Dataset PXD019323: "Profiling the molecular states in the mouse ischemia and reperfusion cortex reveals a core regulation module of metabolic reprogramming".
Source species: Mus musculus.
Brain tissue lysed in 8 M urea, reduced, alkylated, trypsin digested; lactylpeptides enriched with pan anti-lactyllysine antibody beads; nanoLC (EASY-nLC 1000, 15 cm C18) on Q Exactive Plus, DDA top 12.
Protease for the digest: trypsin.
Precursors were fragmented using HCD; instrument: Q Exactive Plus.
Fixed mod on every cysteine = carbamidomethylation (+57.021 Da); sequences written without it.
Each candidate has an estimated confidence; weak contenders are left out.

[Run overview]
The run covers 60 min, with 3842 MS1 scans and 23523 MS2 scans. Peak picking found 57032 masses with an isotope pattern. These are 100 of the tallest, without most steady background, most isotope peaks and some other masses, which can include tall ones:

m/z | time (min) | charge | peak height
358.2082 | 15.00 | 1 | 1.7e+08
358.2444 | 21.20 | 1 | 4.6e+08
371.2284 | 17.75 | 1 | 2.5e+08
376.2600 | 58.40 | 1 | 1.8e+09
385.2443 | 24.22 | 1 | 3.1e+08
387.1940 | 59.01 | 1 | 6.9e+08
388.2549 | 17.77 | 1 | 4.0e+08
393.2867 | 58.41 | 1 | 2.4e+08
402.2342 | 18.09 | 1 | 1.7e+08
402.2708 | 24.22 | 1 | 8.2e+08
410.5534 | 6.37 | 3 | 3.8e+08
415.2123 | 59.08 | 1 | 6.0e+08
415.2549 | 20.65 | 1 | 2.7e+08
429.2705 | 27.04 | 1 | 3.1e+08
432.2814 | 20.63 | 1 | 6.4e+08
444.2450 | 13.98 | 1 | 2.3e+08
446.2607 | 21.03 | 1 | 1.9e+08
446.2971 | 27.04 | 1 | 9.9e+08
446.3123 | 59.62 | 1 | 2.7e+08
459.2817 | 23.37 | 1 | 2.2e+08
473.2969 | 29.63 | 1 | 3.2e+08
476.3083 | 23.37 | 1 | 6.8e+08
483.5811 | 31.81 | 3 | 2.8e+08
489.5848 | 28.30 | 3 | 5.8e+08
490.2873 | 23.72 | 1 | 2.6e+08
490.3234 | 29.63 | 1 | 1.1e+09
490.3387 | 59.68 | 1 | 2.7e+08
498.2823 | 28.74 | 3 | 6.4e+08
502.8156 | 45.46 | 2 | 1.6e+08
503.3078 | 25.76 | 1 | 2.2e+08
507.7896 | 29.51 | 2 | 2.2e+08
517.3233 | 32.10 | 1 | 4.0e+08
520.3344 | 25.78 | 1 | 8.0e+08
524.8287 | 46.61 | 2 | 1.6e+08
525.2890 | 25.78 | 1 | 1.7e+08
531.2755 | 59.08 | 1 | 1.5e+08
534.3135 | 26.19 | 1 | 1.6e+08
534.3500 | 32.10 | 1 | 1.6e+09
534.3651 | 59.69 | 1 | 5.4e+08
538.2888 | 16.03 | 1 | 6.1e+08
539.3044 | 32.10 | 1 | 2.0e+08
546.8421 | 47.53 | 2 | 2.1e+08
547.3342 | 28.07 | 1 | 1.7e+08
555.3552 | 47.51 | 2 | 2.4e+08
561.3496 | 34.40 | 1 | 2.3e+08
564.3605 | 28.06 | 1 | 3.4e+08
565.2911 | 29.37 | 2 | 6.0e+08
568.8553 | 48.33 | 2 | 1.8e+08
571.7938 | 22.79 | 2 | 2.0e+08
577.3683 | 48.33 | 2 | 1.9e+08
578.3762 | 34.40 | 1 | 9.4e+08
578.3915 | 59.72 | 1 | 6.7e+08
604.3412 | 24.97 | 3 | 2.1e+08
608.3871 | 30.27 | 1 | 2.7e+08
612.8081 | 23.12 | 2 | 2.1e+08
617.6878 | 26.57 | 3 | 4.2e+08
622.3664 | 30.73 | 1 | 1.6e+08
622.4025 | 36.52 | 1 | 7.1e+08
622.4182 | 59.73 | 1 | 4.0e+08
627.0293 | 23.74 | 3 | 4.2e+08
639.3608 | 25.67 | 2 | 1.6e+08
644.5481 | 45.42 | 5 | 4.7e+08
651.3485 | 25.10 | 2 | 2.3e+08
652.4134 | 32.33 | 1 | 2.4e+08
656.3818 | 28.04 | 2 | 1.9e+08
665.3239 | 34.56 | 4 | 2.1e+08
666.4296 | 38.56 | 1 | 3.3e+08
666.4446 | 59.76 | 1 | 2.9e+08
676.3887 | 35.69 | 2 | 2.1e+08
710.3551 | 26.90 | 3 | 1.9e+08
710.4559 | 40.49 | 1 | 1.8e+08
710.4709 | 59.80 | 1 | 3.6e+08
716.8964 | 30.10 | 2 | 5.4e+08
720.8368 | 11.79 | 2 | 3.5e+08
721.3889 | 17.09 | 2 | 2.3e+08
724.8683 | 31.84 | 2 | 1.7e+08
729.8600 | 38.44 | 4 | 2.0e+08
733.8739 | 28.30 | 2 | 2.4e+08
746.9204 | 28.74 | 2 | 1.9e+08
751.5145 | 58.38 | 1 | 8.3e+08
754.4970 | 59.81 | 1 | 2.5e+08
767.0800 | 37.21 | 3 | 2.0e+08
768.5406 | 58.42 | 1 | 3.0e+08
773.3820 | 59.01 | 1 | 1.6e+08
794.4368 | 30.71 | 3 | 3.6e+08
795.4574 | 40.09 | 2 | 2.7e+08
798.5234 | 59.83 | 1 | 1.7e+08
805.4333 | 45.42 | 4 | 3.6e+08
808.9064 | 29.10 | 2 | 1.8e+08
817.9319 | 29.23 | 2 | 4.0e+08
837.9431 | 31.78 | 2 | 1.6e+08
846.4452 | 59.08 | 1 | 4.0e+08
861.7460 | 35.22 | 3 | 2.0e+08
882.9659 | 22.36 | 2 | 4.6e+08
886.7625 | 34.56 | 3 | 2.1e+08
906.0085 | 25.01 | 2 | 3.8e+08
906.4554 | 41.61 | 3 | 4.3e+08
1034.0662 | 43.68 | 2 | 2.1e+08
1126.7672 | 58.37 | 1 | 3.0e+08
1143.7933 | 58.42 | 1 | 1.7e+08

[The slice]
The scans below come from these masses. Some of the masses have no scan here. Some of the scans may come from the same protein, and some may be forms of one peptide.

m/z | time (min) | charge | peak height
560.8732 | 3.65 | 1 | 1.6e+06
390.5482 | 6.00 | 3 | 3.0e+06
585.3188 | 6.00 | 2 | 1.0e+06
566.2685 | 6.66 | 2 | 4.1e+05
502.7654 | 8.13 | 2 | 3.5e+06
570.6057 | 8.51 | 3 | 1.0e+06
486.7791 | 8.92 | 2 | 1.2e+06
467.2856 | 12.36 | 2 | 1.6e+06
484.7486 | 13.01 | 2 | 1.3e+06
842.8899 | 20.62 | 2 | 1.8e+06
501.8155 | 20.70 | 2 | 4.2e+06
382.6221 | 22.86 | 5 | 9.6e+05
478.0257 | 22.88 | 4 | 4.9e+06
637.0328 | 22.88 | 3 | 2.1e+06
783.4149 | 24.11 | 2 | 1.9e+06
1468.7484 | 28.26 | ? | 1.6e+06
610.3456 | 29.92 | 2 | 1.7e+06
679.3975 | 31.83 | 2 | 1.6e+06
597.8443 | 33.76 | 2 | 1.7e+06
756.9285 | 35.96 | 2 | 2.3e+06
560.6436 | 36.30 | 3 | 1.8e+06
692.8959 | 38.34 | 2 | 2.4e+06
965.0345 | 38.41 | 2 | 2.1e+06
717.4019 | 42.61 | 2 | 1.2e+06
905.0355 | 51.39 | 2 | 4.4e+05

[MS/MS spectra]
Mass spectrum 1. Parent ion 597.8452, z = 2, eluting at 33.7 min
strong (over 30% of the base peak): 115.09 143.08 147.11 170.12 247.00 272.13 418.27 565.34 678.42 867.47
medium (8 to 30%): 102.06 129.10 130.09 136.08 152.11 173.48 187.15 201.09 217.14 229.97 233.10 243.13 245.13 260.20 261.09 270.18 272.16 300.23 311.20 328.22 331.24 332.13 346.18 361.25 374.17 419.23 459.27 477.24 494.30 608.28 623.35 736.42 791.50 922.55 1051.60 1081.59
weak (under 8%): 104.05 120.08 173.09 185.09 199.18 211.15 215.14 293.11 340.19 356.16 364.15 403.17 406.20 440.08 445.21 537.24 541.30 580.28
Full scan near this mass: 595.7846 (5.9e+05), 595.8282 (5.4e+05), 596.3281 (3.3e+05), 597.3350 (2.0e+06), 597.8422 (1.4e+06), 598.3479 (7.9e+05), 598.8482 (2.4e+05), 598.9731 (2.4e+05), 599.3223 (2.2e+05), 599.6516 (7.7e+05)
Leading candidate: IK(+86.04)MLEYALK (90%)
Fragment ions:
  102.06 immonium E
  104.05 immonium M
  129.10 y1-18
  130.09 y1-17
  136.08 immonium Y
  147.11 y1
  260.20 y2
  300.23 a2
  311.20 b2-17
  328.22 b2
  331.24 y3
  356.16 internal-MLE-18
  364.15 internal-EYA
  374.17 internal-MLE
  406.20 internal-LEY
  459.27 b3
  477.24 internal-LEYA
  494.30 y4
  541.30 y8^2
  623.35 y5
  736.42 y6
  867.47 y7
  1081.59 y8

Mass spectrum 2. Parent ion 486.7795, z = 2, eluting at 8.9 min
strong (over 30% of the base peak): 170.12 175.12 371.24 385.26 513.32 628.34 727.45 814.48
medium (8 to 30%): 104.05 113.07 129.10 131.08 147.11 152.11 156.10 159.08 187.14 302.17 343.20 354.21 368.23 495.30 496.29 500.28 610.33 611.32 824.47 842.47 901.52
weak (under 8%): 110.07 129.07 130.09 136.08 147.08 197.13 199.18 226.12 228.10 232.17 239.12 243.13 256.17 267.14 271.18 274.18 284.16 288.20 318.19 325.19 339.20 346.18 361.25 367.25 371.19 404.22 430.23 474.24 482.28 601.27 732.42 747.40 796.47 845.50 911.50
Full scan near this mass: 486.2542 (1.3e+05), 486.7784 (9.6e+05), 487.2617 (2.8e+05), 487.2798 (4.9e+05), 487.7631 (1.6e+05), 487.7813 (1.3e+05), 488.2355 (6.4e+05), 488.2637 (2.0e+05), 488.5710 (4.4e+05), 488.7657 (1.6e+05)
Leading candidate: ASSK(+86.04)QPLR (90%)
Fragment ions:
  131.08 a2
  159.08 b2
  175.12 y1
  226.12 internal-QP
  228.10 b3-18
  271.18 y2-17
  274.18 internal-SK(+86.04)-28
  284.16 internal-SK(+86.04)-18
  288.20 y2
  302.17 internal-SK(+86.04)
  339.20 internal-QPL
  343.20 internal-K(+86.04)Q
  367.25 y3-18
  368.23 y3-17
  385.26 y3
  430.23 internal-SK(+86.04)Q
  495.30 y4-18
  496.29 y4-17
  513.32 y4
  727.45 y5
  796.47 y6-18
  814.48 y6
  901.52 y7

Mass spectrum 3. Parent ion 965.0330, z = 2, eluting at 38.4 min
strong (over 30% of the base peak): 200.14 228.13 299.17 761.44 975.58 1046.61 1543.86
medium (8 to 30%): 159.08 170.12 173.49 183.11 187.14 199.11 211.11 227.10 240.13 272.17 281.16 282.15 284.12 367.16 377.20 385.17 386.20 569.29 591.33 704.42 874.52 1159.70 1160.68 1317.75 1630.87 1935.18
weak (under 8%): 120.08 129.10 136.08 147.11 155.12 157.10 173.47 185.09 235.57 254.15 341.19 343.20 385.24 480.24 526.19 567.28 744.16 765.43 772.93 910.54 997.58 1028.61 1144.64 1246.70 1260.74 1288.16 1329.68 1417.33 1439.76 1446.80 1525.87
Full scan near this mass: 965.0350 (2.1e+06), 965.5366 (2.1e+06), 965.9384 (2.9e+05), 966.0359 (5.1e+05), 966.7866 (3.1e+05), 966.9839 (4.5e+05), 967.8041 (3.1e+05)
Leading candidate: NLASPEGTLATLGLK(+86.04)TEK (90%)
Fragment ions:
  129.10 y1-18
  147.11 y1
  157.10 internal-SP-28
  159.08 internal-AS
  185.09 internal-SP
  199.11 internal-PE-28
  200.14 a2
  211.11 b2-17
  227.10 internal-PE
  228.13 b2
  281.16 b3-18
  282.15 b3-17
  284.12 internal-PEG
  299.17 b3
  343.20 internal-GTLA
  377.20 y3
  385.17 internal-ASPE
  385.24 internal-GLK(+86.04)
  386.20 b4
  569.29 internal-PEGTLA
  591.33 y4
  704.42 y5
  761.44 y6
  874.52 y7
  975.58 y8
  1046.61 y9
  1159.70 y10
  1260.74 y11
  1446.80 y13
  1543.86 y14

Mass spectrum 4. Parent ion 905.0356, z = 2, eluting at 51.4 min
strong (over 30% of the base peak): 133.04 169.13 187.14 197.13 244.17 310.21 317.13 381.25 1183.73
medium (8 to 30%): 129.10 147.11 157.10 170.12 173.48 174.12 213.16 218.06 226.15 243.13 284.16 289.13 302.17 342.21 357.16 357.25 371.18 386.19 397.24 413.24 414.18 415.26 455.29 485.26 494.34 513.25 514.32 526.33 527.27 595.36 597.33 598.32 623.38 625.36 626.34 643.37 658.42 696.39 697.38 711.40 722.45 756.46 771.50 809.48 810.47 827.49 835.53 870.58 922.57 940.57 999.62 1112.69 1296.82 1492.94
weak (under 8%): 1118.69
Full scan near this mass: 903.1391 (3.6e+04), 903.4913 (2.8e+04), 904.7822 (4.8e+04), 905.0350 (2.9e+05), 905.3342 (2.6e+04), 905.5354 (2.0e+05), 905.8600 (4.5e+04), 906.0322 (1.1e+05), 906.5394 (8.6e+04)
Leading candidate: VGCPVLALEVLSK(+86.04)IPK (90%)
Fragment ions:
  129.10 a2
  133.04 immonium C(cam)
  147.11 y1
  157.10 b2
  226.15 y2-18
  244.17 y2
  289.13 a3
  310.21 internal-PVL
  317.13 b3
  342.21 internal-LEV
  357.16 internal-CPV
  357.25 y3
  381.25 internal-PVLA
  386.19 a4
  397.24 internal-LSK(+86.04)-18
  413.24 internal-ALEV
  414.18 b4
  415.26 internal-LSK(+86.04)
  455.29 internal-LEVL
  485.26 a5
  494.34 internal-PVLAL
  513.25 b5
  514.32 internal-VLSK(+86.04)
  623.38 internal-PVLALE
  658.42 y5
  771.50 y6
  870.58 y7
  999.62 y8
  1112.69 y9
  1183.73 y10
  1296.82 y11
  1492.94 y13

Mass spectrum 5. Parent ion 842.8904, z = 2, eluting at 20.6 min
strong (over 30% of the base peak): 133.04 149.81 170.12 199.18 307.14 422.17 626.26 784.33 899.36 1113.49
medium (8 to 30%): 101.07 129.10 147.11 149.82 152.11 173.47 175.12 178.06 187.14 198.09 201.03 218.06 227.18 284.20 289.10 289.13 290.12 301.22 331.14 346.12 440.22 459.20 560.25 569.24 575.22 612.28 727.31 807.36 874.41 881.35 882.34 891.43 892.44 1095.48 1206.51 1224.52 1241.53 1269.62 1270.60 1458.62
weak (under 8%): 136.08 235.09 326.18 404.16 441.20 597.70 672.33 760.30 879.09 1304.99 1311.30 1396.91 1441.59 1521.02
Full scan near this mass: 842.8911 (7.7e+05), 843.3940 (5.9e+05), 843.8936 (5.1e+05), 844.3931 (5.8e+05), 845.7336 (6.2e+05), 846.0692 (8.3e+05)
Leading candidate: ILGCQK(+86.04)DGTGFDCK (90%)
Fragment ions:
  101.07 immonium Q
  129.10 y1-18
  133.04 immonium C(cam)
  147.11 y1
  199.18 a2
  218.06 internal-GC
  227.18 b2
  284.20 b3
  289.10 internal-CQ
  289.13 y2-18
  290.12 y2-17
  307.14 y2
  331.14 internal-LGC
  346.12 internal-GCQ
  404.16 y3-18
  422.17 y3
  459.20 internal-LGCQ
  560.25 internal-GCQK(+86.04)
  569.24 y4
  612.28 y10-18^2
  626.26 y5
  727.31 y6
  784.33 y7
  881.35 y8-18
  882.34 y8-17
  899.36 y8
  1095.48 y9-18
  1113.49 y9
  1224.52 y10-17
  1458.62 y12

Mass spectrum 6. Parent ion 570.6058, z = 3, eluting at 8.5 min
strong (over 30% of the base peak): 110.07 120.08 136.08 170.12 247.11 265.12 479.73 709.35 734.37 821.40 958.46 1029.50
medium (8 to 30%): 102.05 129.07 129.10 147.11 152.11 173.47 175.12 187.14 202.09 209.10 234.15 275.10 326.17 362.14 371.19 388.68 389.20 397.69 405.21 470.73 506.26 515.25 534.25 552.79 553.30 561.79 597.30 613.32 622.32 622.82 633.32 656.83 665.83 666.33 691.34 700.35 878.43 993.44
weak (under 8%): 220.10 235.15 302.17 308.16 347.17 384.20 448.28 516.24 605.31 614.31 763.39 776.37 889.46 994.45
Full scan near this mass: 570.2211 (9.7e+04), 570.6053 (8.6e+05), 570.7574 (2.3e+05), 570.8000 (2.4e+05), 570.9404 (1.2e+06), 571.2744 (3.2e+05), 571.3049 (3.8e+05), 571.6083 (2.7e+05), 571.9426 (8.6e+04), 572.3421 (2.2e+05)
Leading candidate: EYSSK(+86.04)AHSTVETER (90%)
Fragment ions:
  102.05 a1
  110.07 immonium H
  136.08 immonium Y
  175.12 y1
  209.10 internal-AH
  265.12 a2
  275.10 b2-18
  302.17 internal-SK(+86.04)
  308.16 y5-18^2
  362.14 b3-18
  371.19 internal-SSK(+86.04)-18
  389.20 internal-SSK(+86.04)
  405.21 y3
  470.73 y8-18^2
  479.73 y8^2
  515.25 y9^2
  516.24 y4-18
  534.25 y4
  613.32 y10-18^2
  622.32 y10^2
  622.82 y10^2 13C
  633.32 y5
  656.83 y11-18^2
  665.83 y11^2
  666.33 y11^2 13C
  700.35 y12-18^2
  709.35 y12^2
  734.37 y6
  821.40 y7
  958.46 y8
  1029.50 y9

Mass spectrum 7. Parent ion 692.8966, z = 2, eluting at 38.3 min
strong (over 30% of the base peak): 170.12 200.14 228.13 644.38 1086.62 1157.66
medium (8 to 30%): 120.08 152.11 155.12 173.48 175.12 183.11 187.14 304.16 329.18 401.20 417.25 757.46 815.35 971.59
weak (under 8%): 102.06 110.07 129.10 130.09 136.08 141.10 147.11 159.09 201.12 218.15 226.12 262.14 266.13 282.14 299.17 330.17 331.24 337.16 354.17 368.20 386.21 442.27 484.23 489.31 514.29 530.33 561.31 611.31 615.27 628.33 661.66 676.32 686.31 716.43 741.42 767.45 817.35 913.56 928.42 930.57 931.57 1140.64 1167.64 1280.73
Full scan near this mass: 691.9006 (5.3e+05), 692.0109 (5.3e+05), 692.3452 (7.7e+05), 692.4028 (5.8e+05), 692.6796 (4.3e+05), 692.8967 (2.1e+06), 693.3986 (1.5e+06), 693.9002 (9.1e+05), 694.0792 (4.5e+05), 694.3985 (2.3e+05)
Leading candidate: NIADK(+86.04)INLIER (90%)
Fragment ions:
  102.06 immonium E
  175.12 y1
  200.14 a2
  228.13 b2
  282.14 b3-17
  299.17 b3
  304.16 y2
  330.17 internal-DK(+86.04)
  401.20 internal-ADK(+86.04)
  417.25 y3
  442.27 internal-K(+86.04)IN
  514.29 internal-IADK(+86.04)
  530.33 y4
  611.31 b5-17
  628.33 b5
  644.38 y5
  741.42 b6
  757.46 y6
  971.59 y7
  1086.62 y8
  1140.64 y9-17
  1157.66 y9

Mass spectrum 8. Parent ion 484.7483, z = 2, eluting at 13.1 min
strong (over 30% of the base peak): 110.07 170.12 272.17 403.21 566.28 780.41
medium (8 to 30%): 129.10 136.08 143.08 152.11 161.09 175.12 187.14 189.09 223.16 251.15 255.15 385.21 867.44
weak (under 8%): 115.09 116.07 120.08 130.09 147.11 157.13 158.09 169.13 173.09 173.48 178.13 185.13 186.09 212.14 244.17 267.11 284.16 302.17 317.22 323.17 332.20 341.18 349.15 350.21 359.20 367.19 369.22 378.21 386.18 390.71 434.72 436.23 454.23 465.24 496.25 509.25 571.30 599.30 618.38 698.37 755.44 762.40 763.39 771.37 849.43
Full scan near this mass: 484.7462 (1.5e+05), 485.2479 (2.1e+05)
Leading candidate: TSK(+86.04)YMPR (90%)
Fragment ions:
  136.08 immonium Y
  158.09 y1-17
  161.09 a2
  175.12 y1
  189.09 b2
  255.15 y2-17
  272.17 y2
  284.16 internal-SK(+86.04)-18
  302.17 internal-SK(+86.04)
  385.21 b3-18
  386.18 y3-17
  390.71 y5^2
  465.24 internal-SK(+86.04)Y
  509.25 internal-K(+86.04)YM
  566.28 b4
  780.41 y5
  849.43 y6-18
  867.44 y6

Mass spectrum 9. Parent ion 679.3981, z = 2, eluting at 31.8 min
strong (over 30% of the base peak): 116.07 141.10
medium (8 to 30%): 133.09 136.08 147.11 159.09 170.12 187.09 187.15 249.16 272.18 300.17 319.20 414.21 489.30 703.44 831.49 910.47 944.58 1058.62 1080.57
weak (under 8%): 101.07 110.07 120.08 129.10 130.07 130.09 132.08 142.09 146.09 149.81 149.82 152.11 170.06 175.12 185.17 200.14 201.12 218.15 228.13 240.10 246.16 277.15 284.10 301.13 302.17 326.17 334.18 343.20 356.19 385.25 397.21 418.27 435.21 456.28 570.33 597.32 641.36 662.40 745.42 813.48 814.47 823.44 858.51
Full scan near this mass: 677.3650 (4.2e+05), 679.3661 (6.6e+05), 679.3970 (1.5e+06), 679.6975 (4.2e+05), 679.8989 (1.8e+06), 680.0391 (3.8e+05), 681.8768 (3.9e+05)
Leading candidate: LWNLQK(+86.04)AVTAK (90%)
Fragment ions:
  101.07 immonium Q
  129.10 y1-18
  130.09 y1-17
  147.11 y1
  159.09 immonium W
  200.14 y2-18
  201.12 y2-17
  218.15 y2
  272.18 a2
  300.17 b2
  302.17 y3-17
  319.20 y3
  343.20 internal-AVTA
  356.19 internal-NLQ
  385.25 internal-K(+86.04)AV
  414.21 b3
  418.27 y4
  456.28 internal-LQK(+86.04)
  489.30 y5
  570.33 internal-NLQK(+86.04)
  703.44 y6
  813.48 y7-18
  814.47 y7-17
  831.49 y7
  944.58 y8
  1058.62 y9

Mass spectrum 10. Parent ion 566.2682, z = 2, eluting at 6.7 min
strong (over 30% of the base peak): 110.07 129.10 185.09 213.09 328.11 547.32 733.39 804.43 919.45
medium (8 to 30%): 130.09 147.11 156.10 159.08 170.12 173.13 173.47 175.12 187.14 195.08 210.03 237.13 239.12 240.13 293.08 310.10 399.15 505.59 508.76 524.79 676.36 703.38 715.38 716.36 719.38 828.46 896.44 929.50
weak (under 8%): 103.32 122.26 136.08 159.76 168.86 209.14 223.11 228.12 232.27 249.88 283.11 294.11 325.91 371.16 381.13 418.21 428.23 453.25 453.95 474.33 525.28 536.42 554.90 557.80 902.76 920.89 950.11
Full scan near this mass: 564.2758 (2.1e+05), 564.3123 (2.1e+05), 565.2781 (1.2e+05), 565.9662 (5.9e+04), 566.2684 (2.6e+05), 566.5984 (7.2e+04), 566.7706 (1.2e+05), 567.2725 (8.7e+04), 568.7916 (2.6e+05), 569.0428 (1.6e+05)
Leading candidate: DPDAGEGTK(+86.04)R (90%)
Fragment ions:
  159.08 internal-GT
  175.12 y1
  185.09 a2
  195.08 b2-18
  213.09 b2
  310.10 b3-18
  328.11 b3
  371.16 a4
  399.15 b4
  508.76 y9^2
  547.32 y4
  676.36 y5
  715.38 y6-18
  716.36 y6-17
  733.39 y6
  804.43 y7
  919.45 y8

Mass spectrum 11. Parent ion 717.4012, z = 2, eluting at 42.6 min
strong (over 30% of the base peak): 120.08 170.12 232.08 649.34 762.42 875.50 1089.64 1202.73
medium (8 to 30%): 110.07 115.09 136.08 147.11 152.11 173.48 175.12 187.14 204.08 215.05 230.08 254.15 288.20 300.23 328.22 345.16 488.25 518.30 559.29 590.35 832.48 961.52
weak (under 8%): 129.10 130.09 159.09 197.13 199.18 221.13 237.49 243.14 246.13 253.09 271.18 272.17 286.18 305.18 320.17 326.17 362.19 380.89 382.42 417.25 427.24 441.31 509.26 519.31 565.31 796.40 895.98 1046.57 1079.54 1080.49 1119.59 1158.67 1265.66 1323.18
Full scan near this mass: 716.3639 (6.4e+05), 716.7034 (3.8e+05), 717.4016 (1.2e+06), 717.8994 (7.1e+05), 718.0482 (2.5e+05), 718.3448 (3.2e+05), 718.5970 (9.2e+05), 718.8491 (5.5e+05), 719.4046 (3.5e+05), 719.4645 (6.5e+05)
Leading candidate: ACLK(+86.04)ILMTELR (90%)
Fragment ions:
  175.12 y1
  204.08 a2
  232.08 b2
  243.14 internal-EL
  271.18 y2-17
  288.20 y2
  300.23 internal-LK(+86.04)-28
  328.22 internal-LK(+86.04)
  345.16 b3
  417.25 y3
  441.31 internal-LK(+86.04)I
  488.25 internal-CLK(+86.04)
  518.30 y4
  559.29 b4
  649.34 y5
  762.42 y6
  875.50 y7
  1089.64 y8
  1202.73 y9

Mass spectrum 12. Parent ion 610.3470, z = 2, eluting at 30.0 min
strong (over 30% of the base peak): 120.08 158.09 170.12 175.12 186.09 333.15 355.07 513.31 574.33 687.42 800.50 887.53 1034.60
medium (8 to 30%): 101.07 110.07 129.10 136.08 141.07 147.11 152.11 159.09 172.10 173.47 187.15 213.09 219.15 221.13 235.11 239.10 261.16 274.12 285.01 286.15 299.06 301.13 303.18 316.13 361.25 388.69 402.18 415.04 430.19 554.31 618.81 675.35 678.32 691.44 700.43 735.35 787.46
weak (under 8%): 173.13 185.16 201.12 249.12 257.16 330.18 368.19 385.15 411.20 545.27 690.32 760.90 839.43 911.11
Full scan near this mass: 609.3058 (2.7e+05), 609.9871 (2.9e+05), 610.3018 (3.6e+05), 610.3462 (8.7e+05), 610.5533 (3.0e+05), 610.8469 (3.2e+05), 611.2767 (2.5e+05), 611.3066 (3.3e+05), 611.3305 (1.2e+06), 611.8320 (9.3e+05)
Leading candidate: NAFSLLGK(+86.04)QR (90%)
Fragment ions:
  101.07 immonium Q
  120.08 immonium F
  158.09 a2
  173.13 internal-SL-28
  175.12 y1
  186.09 b2
  201.12 internal-SL
  235.11 internal-FS
  286.15 y2-17
  303.18 y2
  316.13 b3-17
  333.15 b3
  402.18 b4-18
  513.31 internal-LGK(+86.04)Q
  574.33 y4
  687.42 y5
  800.50 y6
  887.53 y7
  1034.60 y8

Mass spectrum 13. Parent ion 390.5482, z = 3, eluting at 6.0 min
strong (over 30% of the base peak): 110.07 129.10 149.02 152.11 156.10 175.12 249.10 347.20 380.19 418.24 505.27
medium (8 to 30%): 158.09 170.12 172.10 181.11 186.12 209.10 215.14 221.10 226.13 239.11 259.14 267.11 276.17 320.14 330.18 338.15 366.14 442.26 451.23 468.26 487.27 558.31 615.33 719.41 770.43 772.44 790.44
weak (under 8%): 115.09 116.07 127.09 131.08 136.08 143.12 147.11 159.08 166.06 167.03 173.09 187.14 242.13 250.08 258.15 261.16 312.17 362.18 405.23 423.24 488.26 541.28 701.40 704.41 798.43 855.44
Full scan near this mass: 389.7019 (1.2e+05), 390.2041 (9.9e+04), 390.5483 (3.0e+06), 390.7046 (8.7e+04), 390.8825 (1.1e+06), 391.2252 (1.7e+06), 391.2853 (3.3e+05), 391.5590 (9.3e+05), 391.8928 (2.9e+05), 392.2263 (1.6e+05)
Leading candidate: LEHAK(+86.04)SAATR (90%)
Fragment ions:
  110.07 immonium H
  158.09 y1-17
  175.12 y1
  215.14 a2
  259.14 y2-17
  276.17 y2
  320.14 internal-EHA-18
  330.18 y3-17
  338.15 internal-EHA
  347.20 y3
  362.18 b3-18
  380.19 b3
  418.24 y4
  423.24 a4
  451.23 b4
  487.27 y5-18
  505.27 y5
  701.40 y6-18
  719.41 y6
  772.44 y7-18
  790.44 y7

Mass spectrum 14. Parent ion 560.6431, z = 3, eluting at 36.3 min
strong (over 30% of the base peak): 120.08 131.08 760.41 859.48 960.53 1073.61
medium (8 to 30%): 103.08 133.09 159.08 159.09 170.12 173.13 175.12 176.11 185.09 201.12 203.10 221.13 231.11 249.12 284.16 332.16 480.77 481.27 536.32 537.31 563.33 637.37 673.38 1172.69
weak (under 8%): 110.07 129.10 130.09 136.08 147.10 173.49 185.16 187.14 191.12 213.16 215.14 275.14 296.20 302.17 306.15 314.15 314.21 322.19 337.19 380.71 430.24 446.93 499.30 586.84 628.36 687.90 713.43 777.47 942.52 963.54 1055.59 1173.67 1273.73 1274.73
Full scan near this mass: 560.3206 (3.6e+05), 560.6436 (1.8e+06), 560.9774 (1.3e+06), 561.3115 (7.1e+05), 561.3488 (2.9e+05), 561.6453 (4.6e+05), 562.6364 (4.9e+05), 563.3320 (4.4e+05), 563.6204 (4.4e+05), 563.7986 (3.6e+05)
Leading candidate: SAFTTVLTVSHK(+86.04)FR (90%)
Fragment ions:
  110.07 immonium H
  120.08 immonium F
  131.08 a2
  159.08 b2
  173.13 internal-TV-28
  175.12 y1
  185.09 internal-TT-18
  185.16 internal-VL-28
  187.14 internal-LT-28
  201.12 internal-TV
  203.10 internal-TT
  213.16 internal-VL
  215.14 internal-LT
  221.13 internal-FT-28
  231.11 internal-FT-18
  249.12 internal-FT
  284.16 internal-TTV-18
  296.20 internal-TVL-18
  302.17 internal-TTV
  306.15 b3
  314.21 internal-TVL
  322.19 y2
  337.19 y4^2
  380.71 y5^2
  430.24 y6^2
  480.77 y7^2
  481.27 y7^2 13C
  536.32 y3
  537.31 y8^2
  586.84 y9^2
  628.36 y10-18^2
  637.37 y10^2
  673.38 y4
  687.90 y11^2
  760.41 y5
  859.48 y6
  942.52 y7-18
  960.53 y7
  1055.59 y8-18
  1073.61 y8
  1172.69 y9
  1273.73 y10
  1274.73 y10 13C

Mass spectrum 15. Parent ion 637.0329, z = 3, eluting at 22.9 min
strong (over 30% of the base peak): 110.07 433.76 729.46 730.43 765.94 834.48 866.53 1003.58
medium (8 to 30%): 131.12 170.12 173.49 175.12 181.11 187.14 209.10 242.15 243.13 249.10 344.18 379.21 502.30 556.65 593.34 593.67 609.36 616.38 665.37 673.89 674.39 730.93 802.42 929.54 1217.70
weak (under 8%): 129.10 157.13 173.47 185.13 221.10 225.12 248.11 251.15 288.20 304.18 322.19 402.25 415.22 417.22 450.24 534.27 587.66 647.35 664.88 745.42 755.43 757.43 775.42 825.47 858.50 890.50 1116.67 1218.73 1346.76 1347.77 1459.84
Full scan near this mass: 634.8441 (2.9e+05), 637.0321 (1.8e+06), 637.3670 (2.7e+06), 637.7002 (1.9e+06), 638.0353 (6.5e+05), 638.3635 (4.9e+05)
Leading candidate: IQHALETIHHLK(+86.04)NLR (90%)
Fragment ions:
  110.07 immonium H
  157.13 internal-AL-28
  175.12 y1
  181.11 internal-HA-28
  185.13 internal-AL
  209.10 internal-HA
  225.12 b2-17
  242.15 b2
  243.13 internal-LE
  251.15 internal-IH
  288.20 y2
  322.19 internal-HAL
  379.21 b3
  402.25 y3
  415.22 internal-ALET
  433.76 y6^2
  450.24 b4
  502.30 y7^2
  556.65 y13^3
  609.36 y9^2
  616.38 y4
  647.35 b11^2
  664.88 y10-18^2
  665.37 y10-17^2
  673.89 y10^2
  674.39 y10^2 13C
  729.46 y5
  730.43 y11^2
  745.42 b12-18^2
  757.43 y12-17^2
  765.94 y12^2
  775.42 b7-18
  825.47 y13-18^2
  834.48 y13^2
  866.53 y6
  1003.58 y7
  1116.67 y8
  1217.70 y9
  1346.76 y10
  1347.77 y10 13C
  1459.84 y11

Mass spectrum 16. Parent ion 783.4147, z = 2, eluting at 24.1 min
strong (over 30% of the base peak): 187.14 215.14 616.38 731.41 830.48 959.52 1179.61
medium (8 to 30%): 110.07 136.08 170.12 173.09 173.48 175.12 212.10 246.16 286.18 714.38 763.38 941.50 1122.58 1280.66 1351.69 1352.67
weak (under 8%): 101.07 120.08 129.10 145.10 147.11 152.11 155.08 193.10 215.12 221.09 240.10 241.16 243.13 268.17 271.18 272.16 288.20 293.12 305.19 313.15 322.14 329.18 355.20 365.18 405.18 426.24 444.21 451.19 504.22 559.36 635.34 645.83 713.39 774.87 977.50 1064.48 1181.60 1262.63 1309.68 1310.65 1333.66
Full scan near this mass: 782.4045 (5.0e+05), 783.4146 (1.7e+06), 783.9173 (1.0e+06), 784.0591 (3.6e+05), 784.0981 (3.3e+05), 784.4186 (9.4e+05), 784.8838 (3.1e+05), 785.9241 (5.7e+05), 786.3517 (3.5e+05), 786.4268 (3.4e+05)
Leading candidate: TLATGYEVDGGK(+86.04)LR (90%)
Fragment ions:
  136.08 immonium Y
  145.10 internal-AT-28
  155.08 internal-AT-18
  173.09 internal-AT
  175.12 y1
  187.14 a2
  193.10 internal-GY-28
  215.14 b2
  221.09 internal-GY
  268.17 b3-18
  271.18 y2-17
  272.16 internal-GK(+86.04)
  286.18 b3
  288.20 y2
  293.12 internal-YE
  322.14 internal-TGY
  329.18 internal-GGK(+86.04)
  451.19 internal-TGYE
  559.36 y4
  616.38 y5
  713.39 y6-18
  714.38 y6-17
  731.41 y6
  830.48 y7
  941.50 y8-18
  959.52 y8
  1064.48 b11
  1122.58 y9
  1179.61 y10
  1262.63 y11-18
  1280.66 y11
  1351.69 y12

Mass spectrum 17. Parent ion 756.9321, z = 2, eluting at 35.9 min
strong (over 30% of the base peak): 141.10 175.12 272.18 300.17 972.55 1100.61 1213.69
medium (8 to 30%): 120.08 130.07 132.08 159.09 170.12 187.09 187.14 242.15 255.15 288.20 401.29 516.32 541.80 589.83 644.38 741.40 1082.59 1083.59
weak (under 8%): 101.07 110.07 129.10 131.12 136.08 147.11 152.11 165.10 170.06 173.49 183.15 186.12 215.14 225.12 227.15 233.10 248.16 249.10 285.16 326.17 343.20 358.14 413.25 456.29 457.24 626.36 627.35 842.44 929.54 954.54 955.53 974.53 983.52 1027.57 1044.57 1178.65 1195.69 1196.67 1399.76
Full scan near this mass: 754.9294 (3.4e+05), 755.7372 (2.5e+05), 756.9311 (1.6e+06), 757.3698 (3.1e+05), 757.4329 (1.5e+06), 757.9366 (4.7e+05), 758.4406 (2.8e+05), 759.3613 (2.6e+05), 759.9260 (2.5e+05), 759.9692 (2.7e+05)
Leading candidate: LWLQK(+86.04)NQDLLR (90%)
Fragment ions:
  101.07 immonium Q
  159.09 immonium W
  175.12 y1
  242.15 internal-LQ
  272.18 a2
  288.20 y2
  300.17 b2
  343.20 internal-QK(+86.04)
  358.14 internal-NQD
  401.29 y3
  413.25 b3
  457.24 internal-QK(+86.04)N
  516.32 y4
  541.80 y8-18^2
  626.36 y5-18
  627.35 y5-17
  644.38 y5
  741.40 y6-17
  954.54 y7-18
  955.53 y7-17
  972.55 y7
  1082.59 y8-18
  1083.59 y8-17
  1100.61 y8
  1195.69 y9-18
  1196.67 y9-17
  1213.69 y9
  1399.76 y10

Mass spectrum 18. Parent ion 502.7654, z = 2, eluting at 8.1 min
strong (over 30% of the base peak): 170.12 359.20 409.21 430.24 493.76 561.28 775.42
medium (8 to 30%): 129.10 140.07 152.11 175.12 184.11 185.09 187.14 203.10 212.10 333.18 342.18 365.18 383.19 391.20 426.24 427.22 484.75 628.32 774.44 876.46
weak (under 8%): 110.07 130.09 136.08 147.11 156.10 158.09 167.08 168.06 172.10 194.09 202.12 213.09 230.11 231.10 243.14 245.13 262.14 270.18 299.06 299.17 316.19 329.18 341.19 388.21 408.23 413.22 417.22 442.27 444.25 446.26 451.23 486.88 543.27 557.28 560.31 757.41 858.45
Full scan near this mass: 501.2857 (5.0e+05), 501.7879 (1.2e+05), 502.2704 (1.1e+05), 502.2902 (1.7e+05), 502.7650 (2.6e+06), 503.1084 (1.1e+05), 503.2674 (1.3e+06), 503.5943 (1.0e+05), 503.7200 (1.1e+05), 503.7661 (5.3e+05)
Leading candidate: TEK(+86.04)NIADK (40%)
Fragment ions:
  129.10 y1-18
  130.09 y1-17
  147.11 y1
  203.10 a2
  213.09 b2-18
  231.10 b2
  262.14 y2
  333.18 y3
  427.22 b3-18
  446.26 y4
  493.76 parent-18^2
  543.27 y5-17
  560.31 y5
  757.41 y6-17
  774.44 y6

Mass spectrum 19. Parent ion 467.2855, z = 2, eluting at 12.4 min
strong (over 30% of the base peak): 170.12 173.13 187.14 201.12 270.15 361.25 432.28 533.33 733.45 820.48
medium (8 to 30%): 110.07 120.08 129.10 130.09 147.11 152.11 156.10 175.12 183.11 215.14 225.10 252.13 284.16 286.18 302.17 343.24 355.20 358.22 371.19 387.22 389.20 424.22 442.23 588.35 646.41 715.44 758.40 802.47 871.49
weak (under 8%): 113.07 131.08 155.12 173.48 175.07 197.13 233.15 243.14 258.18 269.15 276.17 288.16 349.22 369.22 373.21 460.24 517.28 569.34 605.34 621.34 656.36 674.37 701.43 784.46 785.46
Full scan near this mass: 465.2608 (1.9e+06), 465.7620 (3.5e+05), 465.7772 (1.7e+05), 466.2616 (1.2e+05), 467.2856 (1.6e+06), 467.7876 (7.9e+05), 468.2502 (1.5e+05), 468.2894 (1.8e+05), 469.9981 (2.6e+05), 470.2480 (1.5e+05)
Leading candidate: ISSLTAK(+86.04)K (90%)
Fragment ions:
  129.10 y1-18
  130.09 y1-17
  147.11 y1
  173.13 a2
  175.07 internal-SS
  183.11 b2-18
  187.14 internal-LT-28
  197.13 internal-LT-18
  201.12 b2
  215.14 internal-LT
  258.18 internal-AK(+86.04)-28
  270.15 b3-18
  284.16 internal-SLT-18
  286.18 internal-AK(+86.04)
  288.16 b3
  302.17 internal-SLT
  343.24 y2-18
  358.22 y6-18^2
  361.25 y2
  369.22 internal-TAK(+86.04)-18
  373.21 internal-SLTA
  387.22 internal-TAK(+86.04)
  389.20 internal-SSLT
  432.28 y3
  533.33 y4
  646.41 y5
  715.44 y6-18
  733.45 y6
  802.47 y7-18
  820.48 y7

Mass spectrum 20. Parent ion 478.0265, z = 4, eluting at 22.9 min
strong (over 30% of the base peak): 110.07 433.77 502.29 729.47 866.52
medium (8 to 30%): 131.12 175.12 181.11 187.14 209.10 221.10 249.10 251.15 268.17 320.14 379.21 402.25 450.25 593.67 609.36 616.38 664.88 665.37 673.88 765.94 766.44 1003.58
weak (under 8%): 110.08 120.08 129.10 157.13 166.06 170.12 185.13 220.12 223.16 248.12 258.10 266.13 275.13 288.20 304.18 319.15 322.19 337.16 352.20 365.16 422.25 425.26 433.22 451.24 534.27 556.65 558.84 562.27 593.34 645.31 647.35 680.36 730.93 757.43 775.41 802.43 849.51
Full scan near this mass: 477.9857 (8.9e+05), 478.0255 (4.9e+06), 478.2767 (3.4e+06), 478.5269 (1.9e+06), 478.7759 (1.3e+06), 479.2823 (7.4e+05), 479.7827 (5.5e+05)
The same neutral mass as scan 15, in a different charge state and at about the same time. Shared peaks include scan 15's y6, y6^2, y7, y7^2, y9^2, y10^2, y12^2 and y13^3.
Leading candidate: IQHALETIHHLK(+86.04)NLR (90%)
Fragment ions:
  110.07 immonium H
  157.13 internal-AL-28
  175.12 y1
  181.11 internal-HA-28
  185.13 internal-AL
  209.10 internal-HA
  223.16 internal-IH-28
  251.15 internal-IH
  266.13 internal-QH
  275.13 internal-HH
  288.20 y2
  322.19 internal-HAL
  337.16 internal-QHA
  352.20 internal-TIH
  379.21 b3
  402.25 y3
  422.25 a4
  433.22 b4-17
  433.77 y6^2
  450.25 b4
  502.29 y7^2
  556.65 y13^3
  558.84 y8^2
  609.36 y9^2
  616.38 y4
  647.35 b11^2
  664.88 y10-18^2
  665.37 y10-17^2
  673.88 y10^2
  729.47 y5
  757.43 y12-17^2
  765.94 y12^2
  766.44 y12^2 13C
  775.41 b7-18
  866.52 y6
  1003.58 y7

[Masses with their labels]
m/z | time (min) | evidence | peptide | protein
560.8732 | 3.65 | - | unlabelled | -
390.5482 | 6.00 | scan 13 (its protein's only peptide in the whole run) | LEHAK(+86.04)SAATR | Rpn2 (rests on one peptide)
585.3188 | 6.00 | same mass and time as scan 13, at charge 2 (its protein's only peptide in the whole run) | LEHAK(+86.04)SAATR | Rpn2 (rests on one peptide)
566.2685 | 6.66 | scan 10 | DPDAGEGTK(+86.04)R | Dmxl2
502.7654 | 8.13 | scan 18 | TEK(+86.04)NIADK (only a guess) | Dmxl2, if the peptide is right
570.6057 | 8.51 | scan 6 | EYSSK(+86.04)AHSTVETER | Dmxl2
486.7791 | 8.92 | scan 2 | ASSK(+86.04)QPLR | Dmxl2
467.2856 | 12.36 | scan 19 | ISSLTAK(+86.04)K | Dmxl2
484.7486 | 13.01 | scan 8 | TSK(+86.04)YMPR | Dmxl2 (or a close relative)
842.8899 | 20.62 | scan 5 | ILGCQK(+86.04)DGTGFDCK | Dmxl2
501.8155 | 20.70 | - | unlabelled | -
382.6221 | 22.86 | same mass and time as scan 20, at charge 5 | IQHALETIHHLK(+86.04)NLR | Dmxl2
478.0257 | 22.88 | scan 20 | IQHALETIHHLK(+86.04)NLR | Dmxl2
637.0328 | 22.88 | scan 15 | IQHALETIHHLK(+86.04)NLR | Dmxl2
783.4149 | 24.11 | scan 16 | TLATGYEVDGGK(+86.04)LR | Dmxl2
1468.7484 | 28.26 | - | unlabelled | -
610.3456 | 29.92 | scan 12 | NAFSLLGK(+86.04)QR | Dmxl2 (or a close relative)
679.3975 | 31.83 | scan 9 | LWNLQK(+86.04)AVTAK | Strn4
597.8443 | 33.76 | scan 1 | IK(+86.04)MLEYALK | Strn4 (or a close relative)
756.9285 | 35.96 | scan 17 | LWLQK(+86.04)NQDLLR | Dmxl2
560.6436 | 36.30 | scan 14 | SAFTTVLTVSHK(+86.04)FR | Dmxl2
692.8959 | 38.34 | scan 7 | NIADK(+86.04)INLIER | Dmxl2
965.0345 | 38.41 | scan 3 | NLASPEGTLATLGLK(+86.04)TEK | Dmxl2
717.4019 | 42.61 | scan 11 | ACLK(+86.04)ILMTELR | Dmxl2
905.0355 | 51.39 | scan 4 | VGCPVLALEVLSK(+86.04)IPK | Dmxl2

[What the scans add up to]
- Scans 1 and 9: 2 peptides of Striatin-4 (Strn4, P58404). These scans cover residues 118-126 and 471-481 of its 760 residues. 1 of the peptides could also come from a close relative.
- Scans 2, 3, 4, 5, 6, 7, 8, 10, 11, 12, 14, 15, 16, 17, 19 and 20: 15 peptides of DmX-like protein 2 (Dmxl2, Q8BPN8). These scans cover residues 243-249, 305-319, 631-644, 700-707, 1383-1392, 1710-1719, 1775-1788, 1853-1881, 1894-1909, 1913-1920, 2041-2065, 2091-2104 and 2141-2151 of its 3032 residues. 2 of the peptides could also come from a close relative. Scan 18 may belong here too.